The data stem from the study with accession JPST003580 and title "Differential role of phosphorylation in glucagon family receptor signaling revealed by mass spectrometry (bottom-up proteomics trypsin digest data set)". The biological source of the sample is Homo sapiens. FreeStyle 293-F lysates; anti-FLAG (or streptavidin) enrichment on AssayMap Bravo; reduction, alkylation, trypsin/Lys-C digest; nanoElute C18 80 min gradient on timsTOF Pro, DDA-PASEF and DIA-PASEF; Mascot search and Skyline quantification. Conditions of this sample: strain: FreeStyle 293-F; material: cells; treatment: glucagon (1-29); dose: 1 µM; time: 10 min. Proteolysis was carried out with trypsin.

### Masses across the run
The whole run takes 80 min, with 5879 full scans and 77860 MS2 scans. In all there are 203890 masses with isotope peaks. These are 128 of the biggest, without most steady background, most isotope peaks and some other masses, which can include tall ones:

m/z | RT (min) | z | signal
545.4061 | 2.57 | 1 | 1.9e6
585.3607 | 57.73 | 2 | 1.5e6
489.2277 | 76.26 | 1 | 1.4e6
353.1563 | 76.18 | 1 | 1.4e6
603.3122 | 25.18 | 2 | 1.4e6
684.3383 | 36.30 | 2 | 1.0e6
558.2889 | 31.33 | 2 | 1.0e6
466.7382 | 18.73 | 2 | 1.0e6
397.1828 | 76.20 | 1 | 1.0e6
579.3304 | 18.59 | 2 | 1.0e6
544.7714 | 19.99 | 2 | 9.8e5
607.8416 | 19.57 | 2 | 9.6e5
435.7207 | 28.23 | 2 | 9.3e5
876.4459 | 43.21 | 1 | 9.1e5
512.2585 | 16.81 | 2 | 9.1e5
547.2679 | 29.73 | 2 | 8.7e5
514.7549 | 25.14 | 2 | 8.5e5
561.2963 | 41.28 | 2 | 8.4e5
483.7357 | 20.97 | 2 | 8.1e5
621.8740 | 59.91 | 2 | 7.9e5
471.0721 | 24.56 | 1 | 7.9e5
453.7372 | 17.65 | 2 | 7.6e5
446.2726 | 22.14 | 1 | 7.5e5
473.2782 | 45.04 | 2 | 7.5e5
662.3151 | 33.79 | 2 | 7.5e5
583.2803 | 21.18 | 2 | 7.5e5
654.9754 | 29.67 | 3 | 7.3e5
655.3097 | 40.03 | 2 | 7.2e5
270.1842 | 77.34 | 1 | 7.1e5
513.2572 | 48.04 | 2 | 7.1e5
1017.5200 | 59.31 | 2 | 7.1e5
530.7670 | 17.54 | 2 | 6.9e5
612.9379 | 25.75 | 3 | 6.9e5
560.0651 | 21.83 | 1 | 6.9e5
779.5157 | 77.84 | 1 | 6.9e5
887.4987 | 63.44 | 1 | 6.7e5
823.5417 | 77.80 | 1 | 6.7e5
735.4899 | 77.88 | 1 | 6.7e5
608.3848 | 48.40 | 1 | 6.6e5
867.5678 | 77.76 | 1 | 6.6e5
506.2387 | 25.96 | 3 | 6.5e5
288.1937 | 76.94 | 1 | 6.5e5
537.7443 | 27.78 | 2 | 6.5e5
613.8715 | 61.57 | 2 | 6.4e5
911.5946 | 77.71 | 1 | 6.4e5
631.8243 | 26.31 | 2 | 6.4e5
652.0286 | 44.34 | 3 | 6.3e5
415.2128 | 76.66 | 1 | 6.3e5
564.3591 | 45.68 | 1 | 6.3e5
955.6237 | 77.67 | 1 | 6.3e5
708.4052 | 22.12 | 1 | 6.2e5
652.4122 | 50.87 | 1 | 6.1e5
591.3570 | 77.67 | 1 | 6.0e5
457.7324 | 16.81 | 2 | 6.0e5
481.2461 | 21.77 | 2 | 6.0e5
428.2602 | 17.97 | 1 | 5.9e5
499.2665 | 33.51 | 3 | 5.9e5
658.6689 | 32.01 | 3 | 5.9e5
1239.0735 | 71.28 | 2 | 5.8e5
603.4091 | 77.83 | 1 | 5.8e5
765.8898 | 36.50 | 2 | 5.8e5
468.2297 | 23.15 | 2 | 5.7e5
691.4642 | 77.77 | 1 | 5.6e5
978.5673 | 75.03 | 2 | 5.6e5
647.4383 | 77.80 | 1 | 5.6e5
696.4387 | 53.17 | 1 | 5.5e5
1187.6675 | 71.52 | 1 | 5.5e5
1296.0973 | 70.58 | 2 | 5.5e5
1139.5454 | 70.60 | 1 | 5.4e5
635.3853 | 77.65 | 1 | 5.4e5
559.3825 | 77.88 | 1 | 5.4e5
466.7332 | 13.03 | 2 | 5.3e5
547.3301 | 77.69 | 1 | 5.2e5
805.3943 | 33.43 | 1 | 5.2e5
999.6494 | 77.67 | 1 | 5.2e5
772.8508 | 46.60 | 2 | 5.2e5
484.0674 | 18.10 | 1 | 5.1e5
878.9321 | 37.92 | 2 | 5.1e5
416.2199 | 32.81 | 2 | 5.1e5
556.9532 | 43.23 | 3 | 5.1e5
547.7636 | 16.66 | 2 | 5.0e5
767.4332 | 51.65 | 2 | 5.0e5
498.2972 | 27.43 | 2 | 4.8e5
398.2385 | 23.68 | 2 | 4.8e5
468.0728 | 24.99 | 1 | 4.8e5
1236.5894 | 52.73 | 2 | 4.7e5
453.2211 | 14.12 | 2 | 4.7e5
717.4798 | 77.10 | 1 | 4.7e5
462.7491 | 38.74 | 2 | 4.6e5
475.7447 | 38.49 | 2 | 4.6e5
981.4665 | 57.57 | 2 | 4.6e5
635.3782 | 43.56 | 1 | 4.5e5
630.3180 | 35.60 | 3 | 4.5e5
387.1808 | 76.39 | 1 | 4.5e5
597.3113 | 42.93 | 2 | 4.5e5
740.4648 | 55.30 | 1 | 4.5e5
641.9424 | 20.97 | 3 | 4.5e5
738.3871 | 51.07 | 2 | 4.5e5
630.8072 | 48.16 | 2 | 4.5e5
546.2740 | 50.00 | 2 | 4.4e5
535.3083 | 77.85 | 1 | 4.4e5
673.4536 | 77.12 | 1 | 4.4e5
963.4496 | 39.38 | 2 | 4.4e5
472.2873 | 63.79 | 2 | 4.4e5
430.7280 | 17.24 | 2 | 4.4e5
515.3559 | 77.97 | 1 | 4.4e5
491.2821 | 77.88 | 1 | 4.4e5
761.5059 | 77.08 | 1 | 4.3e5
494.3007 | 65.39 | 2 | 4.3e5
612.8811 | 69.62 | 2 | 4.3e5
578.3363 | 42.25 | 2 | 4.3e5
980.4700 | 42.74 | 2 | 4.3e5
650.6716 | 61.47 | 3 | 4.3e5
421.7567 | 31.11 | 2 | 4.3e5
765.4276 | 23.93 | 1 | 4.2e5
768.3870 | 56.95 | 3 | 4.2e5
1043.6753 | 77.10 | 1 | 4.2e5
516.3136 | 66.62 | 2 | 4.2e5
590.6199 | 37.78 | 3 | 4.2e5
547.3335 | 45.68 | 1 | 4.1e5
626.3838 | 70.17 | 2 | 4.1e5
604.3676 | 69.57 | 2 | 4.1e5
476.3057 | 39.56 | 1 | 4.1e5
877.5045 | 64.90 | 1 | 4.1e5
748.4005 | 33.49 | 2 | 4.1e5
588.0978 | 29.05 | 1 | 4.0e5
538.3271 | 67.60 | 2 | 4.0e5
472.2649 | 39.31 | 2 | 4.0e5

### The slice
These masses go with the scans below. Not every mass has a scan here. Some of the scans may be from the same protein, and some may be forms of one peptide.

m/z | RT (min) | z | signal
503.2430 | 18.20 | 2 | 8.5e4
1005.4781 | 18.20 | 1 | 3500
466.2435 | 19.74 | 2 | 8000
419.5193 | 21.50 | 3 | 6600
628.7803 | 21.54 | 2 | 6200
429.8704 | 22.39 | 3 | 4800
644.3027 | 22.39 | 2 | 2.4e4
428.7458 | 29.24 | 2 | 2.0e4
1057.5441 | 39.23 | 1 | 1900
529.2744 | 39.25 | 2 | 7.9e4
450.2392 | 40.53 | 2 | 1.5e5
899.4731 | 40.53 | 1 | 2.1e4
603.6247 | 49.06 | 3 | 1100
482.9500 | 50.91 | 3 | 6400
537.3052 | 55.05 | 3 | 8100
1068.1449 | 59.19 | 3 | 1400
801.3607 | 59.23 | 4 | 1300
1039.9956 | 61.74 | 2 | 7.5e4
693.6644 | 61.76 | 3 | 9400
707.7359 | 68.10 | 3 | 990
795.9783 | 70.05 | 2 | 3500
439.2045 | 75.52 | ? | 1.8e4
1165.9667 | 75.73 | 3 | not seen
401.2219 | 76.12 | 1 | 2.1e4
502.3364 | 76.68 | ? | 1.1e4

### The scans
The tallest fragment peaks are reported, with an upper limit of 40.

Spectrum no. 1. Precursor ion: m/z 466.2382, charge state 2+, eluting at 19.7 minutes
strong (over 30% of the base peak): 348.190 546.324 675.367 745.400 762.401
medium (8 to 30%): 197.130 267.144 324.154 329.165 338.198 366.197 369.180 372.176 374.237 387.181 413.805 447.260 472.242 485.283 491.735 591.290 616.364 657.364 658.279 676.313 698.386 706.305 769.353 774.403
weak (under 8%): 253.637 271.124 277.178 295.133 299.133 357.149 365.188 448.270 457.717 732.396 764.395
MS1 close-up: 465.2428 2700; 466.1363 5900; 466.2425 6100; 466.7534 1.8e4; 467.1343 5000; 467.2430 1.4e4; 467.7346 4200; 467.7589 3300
Suggested sequence: GEEIEVQK
Reliability: 55%
Next best: none
From: Glucagon receptor (GCGR, P47871), if the peptide is right
Peak identities: 374.237: y3, 616.364: y5, 745.400: y6

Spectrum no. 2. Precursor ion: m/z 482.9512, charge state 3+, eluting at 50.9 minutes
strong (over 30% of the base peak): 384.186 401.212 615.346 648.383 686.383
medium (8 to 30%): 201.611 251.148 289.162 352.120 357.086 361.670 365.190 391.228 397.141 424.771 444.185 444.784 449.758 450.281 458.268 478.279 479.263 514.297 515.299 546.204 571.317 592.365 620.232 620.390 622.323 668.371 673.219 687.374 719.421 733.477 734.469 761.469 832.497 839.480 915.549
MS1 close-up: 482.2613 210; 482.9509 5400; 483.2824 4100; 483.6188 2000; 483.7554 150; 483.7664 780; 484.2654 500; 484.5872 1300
Suggested sequence: LHNLLGLATLPER
Reliability: 99%
Next best: none
From: Glucagon receptor (GCGR, P47871)
Peak identities: 251.148: b2, 365.190: b3, 384.186: y3-NH3, 391.228: y7-H2O++, 401.212: y3, 450.281: a4, 458.268: b9-H2O++, 478.279: b4, 514.297: y4, 515.299: b10-NH3++, 615.346: y5, 620.390: a6, 648.383: b6, 668.371: y6-H2O, 686.383: y6, 761.469: b7, 832.497: b8, 915.549: b9-H2O

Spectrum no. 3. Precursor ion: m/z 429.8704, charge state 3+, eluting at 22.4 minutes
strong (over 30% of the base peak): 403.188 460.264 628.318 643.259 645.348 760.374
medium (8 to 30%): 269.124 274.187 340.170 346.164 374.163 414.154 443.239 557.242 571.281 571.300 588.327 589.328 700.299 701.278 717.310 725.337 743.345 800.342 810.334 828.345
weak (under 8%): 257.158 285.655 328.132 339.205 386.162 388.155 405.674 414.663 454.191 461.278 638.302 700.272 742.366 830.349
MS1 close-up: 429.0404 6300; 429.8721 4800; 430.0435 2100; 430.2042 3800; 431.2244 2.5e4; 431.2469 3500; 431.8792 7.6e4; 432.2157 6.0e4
Suggested sequence: (cam)-RC(cam)GPDGQWVR
Reliability: 75%
Next best: none
From: Glucagon receptor (GCGR, P47871), if the peptide is right
Peak identities: 257.158: y2-NH3, 274.187: y2, 346.164: a2, 374.163: b2, 403.188: a3, 405.674: b7-H2O++, 414.154: b3-NH3, 443.239: y3-NH3, 460.264: y3, 557.242: b9++, 571.300: y4-NH3, 588.327: y4, 628.318: y5-NH3, 643.259: b5, 645.348: y5, 700.272: b6, 742.366: y6-H2O, 743.345: y6-NH3, 760.374: y6, 800.342: a7, 810.334: b7-H2O, 828.345: b7

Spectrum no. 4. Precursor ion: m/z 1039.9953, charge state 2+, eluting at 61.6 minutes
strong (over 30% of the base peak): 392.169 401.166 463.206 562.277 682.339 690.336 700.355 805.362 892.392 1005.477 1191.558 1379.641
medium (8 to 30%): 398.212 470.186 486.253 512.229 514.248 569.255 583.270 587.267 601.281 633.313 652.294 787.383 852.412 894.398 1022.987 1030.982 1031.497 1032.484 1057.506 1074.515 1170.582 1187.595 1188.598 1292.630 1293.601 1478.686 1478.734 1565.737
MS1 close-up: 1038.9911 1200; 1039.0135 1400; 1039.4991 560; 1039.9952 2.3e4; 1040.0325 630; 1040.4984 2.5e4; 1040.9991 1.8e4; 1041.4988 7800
Suggested sequence: IGDDLSVSTWLSDGAVAGC(cam)R
Reliability: 99%
Next best: none
From: Glucagon receptor (GCGR, P47871)
Peak identities: 392.169: y3, 401.166: b4, 463.206: y4, 486.253: a5, 514.248: b5, 562.277: y5, 583.270: b6-H2O, 601.281: b6, 633.313: y6, 682.339: b7-H2O, 690.336: y7, 700.355: b7, 787.383: b8, 805.362: y8, 892.392: y9, 1005.477: y10, 1030.982: p-H2O++, 1074.515: b10, 1187.595: b11, 1191.558: y11, 1379.641: y13, 1478.686: y14, 1565.737: y15

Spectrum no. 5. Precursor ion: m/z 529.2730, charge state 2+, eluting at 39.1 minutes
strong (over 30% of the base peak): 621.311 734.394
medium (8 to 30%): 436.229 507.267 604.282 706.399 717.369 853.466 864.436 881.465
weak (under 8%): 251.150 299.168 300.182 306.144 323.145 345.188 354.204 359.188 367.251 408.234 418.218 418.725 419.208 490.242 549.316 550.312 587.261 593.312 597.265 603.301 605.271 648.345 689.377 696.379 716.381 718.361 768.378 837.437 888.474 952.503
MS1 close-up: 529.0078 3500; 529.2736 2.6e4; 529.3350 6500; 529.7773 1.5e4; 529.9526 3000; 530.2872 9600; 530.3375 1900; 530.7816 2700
Suggested sequence: NAIHANLFAS
Reliability: 99%
Next best: none
From: Glucagon receptor (GCGR, P47871)
Peak identities: 251.150: internal IH, 299.168: b3, 306.144: y3-H2O, 323.145: internal HAN, 359.188: b7-NH3++, 408.234: a4, 418.218: b4-H2O, 419.208: b4-NH3, 436.229: b4, 490.242: b5-NH3, 507.267: b5, 593.312: a6, 603.301: b6-H2O, 604.282: b6-NH3, 621.311: b6, 706.399: a7, 716.381: b7-H2O, 717.369: b7-NH3, 734.394: b7, 853.466: a8, 864.436: b8-NH3, 881.465: b8, 952.503: b9

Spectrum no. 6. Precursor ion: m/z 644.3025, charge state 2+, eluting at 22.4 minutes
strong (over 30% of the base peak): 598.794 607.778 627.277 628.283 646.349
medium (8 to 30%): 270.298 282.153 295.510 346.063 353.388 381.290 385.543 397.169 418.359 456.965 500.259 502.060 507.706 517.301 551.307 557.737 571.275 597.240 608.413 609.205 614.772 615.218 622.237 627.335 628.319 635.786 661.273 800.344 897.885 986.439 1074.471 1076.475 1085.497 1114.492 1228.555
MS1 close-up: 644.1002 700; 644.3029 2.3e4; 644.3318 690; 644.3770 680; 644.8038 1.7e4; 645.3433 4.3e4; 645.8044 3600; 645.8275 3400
Suggested sequence: (cam)-RC(cam)GPDGQWVR
Reliability: 35%
Next best: none
From: Glucagon receptor (GCGR, P47871), if the peptide is right
Peak identities: 507.706: b8++, 628.319: y5-NH3, 635.786: p-NH3++, 1074.471: y9

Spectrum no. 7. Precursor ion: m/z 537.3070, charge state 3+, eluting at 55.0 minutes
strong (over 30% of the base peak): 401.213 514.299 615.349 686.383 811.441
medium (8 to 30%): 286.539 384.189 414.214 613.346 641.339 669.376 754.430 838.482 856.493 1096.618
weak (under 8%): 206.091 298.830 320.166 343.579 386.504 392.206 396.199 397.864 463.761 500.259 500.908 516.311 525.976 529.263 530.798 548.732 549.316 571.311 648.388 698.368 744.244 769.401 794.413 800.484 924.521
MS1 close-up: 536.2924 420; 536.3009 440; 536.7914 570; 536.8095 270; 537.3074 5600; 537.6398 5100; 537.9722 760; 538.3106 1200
Against scan 2, this peptide measures about 163.07 Da heavier. Recurring here: scan 2's y3, y4, y5 and y6. Moved by the same mass: scan 2's b2 to 414.214 (b3 here), b4 to 641.339 (b5 here), b6 to 811.441 (b7 here), b7 to 924.521 (b8 here).
Suggested sequence: YLHNLLGLATLPER
Reliability: 99%
Next best: none
From: Glucagon receptor (GCGR, P47871)
Peak identities: 384.189: y3-NH3, 396.199: b3-H2O, 401.213: y3, 414.214: b3, 514.299: y4, 613.346: a5, 615.349: y5, 641.339: b5, 686.383: y6, 754.430: b6, 794.413: b7-NH3, 811.441: b7, 838.482: y8-H2O, 856.493: y8, 924.521: b8, 1096.618: b10

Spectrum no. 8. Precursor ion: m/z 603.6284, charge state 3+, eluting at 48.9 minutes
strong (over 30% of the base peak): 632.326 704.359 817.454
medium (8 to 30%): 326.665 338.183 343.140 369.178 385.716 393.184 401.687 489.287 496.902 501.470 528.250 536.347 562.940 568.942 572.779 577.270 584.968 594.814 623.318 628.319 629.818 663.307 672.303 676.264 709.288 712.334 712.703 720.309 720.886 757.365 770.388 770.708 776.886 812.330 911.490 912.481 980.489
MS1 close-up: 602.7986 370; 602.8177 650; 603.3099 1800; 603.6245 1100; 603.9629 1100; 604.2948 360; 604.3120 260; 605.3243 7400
Suggested sequence: ANISC(cam)PWYLPWHHK
Reliability: 70%
Next best: none
From: Glucagon receptor (GCGR, P47871), if the peptide is right
Peak identities: 369.178: b4-NH3, 632.326: y9++, 704.359: y5, 712.334: y10++, 812.330: b7-NH3, 817.454: y6

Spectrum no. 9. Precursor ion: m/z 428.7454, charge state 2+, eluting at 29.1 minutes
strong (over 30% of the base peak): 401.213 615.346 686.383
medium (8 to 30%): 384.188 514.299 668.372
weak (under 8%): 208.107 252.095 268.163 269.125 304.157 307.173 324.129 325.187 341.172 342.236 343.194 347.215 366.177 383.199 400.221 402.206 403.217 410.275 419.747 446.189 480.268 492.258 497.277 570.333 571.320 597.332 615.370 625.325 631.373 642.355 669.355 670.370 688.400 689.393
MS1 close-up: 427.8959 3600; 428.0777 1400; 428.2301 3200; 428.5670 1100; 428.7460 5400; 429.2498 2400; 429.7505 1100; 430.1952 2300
Compared with scan 2, the neutral mass is about 590.36 Da lighter. Shared peaks include that scan's y3, y4, y5 and y6.
Suggested sequence: GLATLPER
Reliability: 99%
Next best: none
From: Glucagon receptor (GCGR, P47871)
Peak identities: 304.157: y2, 325.187: b4-H2O, 343.194: b4, 383.199: y3-H2O, 384.188: y3-NH3, 401.213: y3, 419.747: p-H2O++, 497.277: y4-NH3, 514.299: y4, 597.332: y5-H2O, 615.346: y5, 668.372: y6-H2O, 669.355: y6-NH3, 686.383: y6

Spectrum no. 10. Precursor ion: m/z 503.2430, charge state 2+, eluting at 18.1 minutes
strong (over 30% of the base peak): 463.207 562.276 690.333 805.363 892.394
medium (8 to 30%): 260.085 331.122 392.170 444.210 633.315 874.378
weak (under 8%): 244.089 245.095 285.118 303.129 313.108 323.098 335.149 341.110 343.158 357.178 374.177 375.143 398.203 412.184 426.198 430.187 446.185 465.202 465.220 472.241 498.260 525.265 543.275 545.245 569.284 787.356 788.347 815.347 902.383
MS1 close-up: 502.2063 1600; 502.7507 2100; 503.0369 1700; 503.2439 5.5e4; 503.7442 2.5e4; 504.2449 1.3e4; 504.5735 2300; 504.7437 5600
Against scan 4, the neutral mass is about 1073.50 Da lighter. Recurring here: scan 4's y3, y4, y5, y6, y7, y8 and y9.
Suggested sequence: LSDGAVAGC(cam)R
Reliability: 99%
Next best: none
From: Glucagon receptor (GCGR, P47871)
Peak identities: 260.085: internal SDG, 331.122: internal SDGA, 335.149: y2, 343.158: internal DGAV, 375.143: y3-NH3, 392.170: y3, 426.198: b5-H2O, 444.210: b5, 446.185: y4-NH3, 463.207: y4, 525.265: b6-H2O, 543.275: b6, 545.245: y5-NH3, 562.276: y5, 633.315: y6, 690.333: y7, 787.356: y8-H2O, 805.363: y8, 874.378: y9-H2O, 892.394: y9

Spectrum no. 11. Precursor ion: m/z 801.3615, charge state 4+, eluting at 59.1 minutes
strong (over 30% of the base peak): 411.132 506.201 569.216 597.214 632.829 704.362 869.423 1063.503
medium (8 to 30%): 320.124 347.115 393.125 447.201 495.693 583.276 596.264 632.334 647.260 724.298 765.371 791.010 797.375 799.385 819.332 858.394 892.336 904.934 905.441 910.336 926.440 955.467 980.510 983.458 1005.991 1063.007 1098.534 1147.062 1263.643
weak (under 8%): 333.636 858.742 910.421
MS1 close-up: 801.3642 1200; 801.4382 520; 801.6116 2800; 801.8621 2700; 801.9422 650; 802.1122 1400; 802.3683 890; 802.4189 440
Suggested sequence: YSC(cam)WPDTPANTTANISC(cam)PWYLPWHHK
Reliability: 90%
Next best: none
From: Glucagon receptor (GCGR, P47871)
Peak identities: 393.125: b3-H2O, 411.132: b3, 447.201: internal PWY, 569.216: a4, 596.264: internal PDTPAN, 597.214: b4, 632.334: y9++, 704.362: y5, 869.423: y13++, 892.336: b7-H2O, 904.934: y14++, 905.441: y14++ iso1, 910.336: b7, 955.467: y15++, 980.510: y7, 1005.991: y16++, 1063.007: y17++, 1063.503: y17++ iso1, 1098.534: y18++, 1147.062: y19++, 1263.643: y9

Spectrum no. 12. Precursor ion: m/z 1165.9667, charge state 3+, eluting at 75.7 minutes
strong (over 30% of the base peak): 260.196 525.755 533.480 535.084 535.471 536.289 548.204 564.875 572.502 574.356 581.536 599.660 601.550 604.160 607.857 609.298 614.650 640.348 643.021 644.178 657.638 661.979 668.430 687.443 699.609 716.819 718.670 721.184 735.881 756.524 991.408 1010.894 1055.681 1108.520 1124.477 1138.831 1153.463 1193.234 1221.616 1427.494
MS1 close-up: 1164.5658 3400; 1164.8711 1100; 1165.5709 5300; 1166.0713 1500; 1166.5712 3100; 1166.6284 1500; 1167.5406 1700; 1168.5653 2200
Suggested sequence: MYSSFQVM(ox)YTVGYSLSLGALLLALAILGGLSKL
Reliability: 55%
Next best: none
From: Glucagon receptor (GCGR, P47871), if the peptide is right
Peak identities: 260.196: y2, 574.356: y6, 687.443: y7, 1055.681: y11, 1153.463: b9

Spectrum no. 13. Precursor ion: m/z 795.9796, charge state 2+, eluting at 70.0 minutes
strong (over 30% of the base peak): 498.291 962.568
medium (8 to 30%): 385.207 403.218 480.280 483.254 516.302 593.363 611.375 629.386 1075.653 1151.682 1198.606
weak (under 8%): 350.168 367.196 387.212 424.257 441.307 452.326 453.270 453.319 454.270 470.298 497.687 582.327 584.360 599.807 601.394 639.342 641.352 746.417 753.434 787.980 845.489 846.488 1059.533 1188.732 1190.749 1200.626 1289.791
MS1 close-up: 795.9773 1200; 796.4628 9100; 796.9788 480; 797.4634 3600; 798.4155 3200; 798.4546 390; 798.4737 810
Suggested sequence: STLTLIPLLGVHEVV
Reliability: 99%
Next best: none
From: Glucagon receptor (GCGR, P47871)
Peak identities: 385.207: b4-H2O, 403.218: b4, 424.257: y8-H2O++, 441.307: internal LTLI, 483.254: y4, 498.291: b5-H2O, 516.302: b5, 582.327: y5, 601.394: a6, 611.375: b6-H2O, 629.386: b6, 639.342: y6, 962.568: y9, 1075.653: y10, 1188.732: y11, 1289.791: y12

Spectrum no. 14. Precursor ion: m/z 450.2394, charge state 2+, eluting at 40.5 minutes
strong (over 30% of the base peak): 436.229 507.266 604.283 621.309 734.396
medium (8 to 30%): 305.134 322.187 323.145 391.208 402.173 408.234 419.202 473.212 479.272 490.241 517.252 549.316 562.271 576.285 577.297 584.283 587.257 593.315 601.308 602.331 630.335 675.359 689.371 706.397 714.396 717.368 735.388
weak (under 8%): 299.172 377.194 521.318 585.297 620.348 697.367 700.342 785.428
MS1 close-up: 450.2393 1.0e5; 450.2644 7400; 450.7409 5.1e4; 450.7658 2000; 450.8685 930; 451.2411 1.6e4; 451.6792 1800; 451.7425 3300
Compared with scan 5, this peptide measures about 158.07 Da lighter. Shared peaks include scan 5's b3, b4, b5, b6 and b7.
Suggested sequence: NAIHANLF
Reliability: 99%
Next best: none
From: Glucagon receptor (GCGR, P47871)
Peak identities: 299.172: b3, 322.187: internal AIH, 323.145: internal HAN, 408.234: a4, 419.202: b4-NH3, 436.229: b4, 479.272: a5, 490.241: b5-NH3, 507.266: b5, 584.283: y5-NH3, 593.315: a6, 601.308: y5, 604.283: b6-NH3, 621.309: b6, 697.367: y6-NH3, 706.397: a7, 714.396: y6, 717.368: b7-NH3, 734.396: b7, 785.428: y7

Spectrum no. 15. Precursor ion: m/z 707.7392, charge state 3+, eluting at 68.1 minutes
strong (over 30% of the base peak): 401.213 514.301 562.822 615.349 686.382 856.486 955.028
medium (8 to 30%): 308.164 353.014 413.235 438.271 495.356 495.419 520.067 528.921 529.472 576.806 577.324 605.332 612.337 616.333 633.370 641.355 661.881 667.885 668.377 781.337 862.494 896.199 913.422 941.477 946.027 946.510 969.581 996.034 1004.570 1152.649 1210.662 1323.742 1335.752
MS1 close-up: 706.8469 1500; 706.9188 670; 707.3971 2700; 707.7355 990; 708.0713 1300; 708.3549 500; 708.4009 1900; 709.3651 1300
Against scan 7, this peptide measures about 511.30 Da heavier. The peaks in common include scan 7's y3, y4, y5, y6 and y8. Moved by the same mass: scan 7's b5 to 1152.649 (b10 here).
Suggested sequence: LVEGLYLHNLLGLATLPER
Reliability: 99%
Next best: none
From: Glucagon receptor (GCGR, P47871)
Peak identities: 401.213: y3, 514.301: y4, 615.349: y5, 633.370: b11++, 661.881: b12++, 668.377: y6-H2O, 686.382: y6, 856.486: y8, 946.027: y17-H2O++, 955.028: y17++, 969.581: y9, 1004.570: y18++, 1152.649: b10

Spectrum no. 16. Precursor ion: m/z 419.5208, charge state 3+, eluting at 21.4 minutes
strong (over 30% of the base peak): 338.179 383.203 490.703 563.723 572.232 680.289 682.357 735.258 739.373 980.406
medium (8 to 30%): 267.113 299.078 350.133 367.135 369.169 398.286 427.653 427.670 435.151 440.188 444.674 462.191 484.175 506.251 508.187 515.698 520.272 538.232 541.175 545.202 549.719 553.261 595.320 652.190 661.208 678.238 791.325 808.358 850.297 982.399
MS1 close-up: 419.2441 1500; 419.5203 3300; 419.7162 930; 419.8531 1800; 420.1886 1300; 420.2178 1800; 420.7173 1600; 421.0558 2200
Suggested sequence: LYGDQC(cam)HHNL
Reliability: 99%
Next best: none
From: Glucagon receptor (GCGR, P47871)
Peak identities: 383.203: y3, 462.191: y7++, 490.703: y8++, 520.272: y4, 563.723: y9-NH3++, 572.232: y9++, 680.289: y5, 791.325: y6-NH3, 808.358: y6, 980.406: y8

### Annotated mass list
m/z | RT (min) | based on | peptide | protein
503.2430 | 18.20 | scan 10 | LSDGAVAGC(cam)R | GCGR
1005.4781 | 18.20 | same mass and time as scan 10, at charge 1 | LSDGAVAGC(cam)R | GCGR
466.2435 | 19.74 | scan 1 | GEEIEVQK (uncertain) | GCGR, if the peptide is right
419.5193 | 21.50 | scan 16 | LYGDQC(cam)HHNL | GCGR
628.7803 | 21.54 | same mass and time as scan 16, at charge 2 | LYGDQC(cam)HHNL | GCGR
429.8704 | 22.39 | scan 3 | (cam)-RC(cam)GPDGQWVR (uncertain) | GCGR, if the peptide is right
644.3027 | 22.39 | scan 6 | (cam)-RC(cam)GPDGQWVR (only a guess) | GCGR, if the peptide is right
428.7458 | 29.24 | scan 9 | GLATLPER | GCGR
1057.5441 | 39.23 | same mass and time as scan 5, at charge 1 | NAIHANLFAS | GCGR
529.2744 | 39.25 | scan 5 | NAIHANLFAS | GCGR
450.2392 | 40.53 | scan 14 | NAIHANLF | GCGR
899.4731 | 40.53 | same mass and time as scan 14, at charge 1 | NAIHANLF | GCGR
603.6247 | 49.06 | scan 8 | ANISC(cam)PWYLPWHHK (uncertain) | GCGR, if the peptide is right
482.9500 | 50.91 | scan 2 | LHNLLGLATLPER | GCGR
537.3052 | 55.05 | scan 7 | YLHNLLGLATLPER | GCGR
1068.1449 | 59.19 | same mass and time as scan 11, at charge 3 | YSC(cam)WPDTPANTTANISC(cam)PWYLPWHHK | GCGR
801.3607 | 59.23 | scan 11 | YSC(cam)WPDTPANTTANISC(cam)PWYLPWHHK | GCGR
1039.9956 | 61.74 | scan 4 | IGDDLSVSTWLSDGAVAGC(cam)R | GCGR
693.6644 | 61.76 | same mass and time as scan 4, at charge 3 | IGDDLSVSTWLSDGAVAGC(cam)R | GCGR
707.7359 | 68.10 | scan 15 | LVEGLYLHNLLGLATLPER | GCGR
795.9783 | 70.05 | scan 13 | STLTLIPLLGVHEVV | GCGR
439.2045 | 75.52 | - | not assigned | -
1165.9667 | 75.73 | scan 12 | MYSSFQVM(ox)YTVGYSLSLGALLLALAILGGLSKL (uncertain) | GCGR, if the peptide is right
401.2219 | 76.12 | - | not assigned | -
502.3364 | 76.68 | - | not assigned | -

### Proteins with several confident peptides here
- Scans 2, 4, 5, 7, 9, 10, 11, 13, 14, 15 and 16: 11 peptides of Glucagon receptor (GCGR, P47871). These scans cover residues 38-47, 65-90, 174-183, 206-225, 243-261 and 350-364 of its 477 residues. Scans 1, 3, 6, 8 and 12 may belong here too.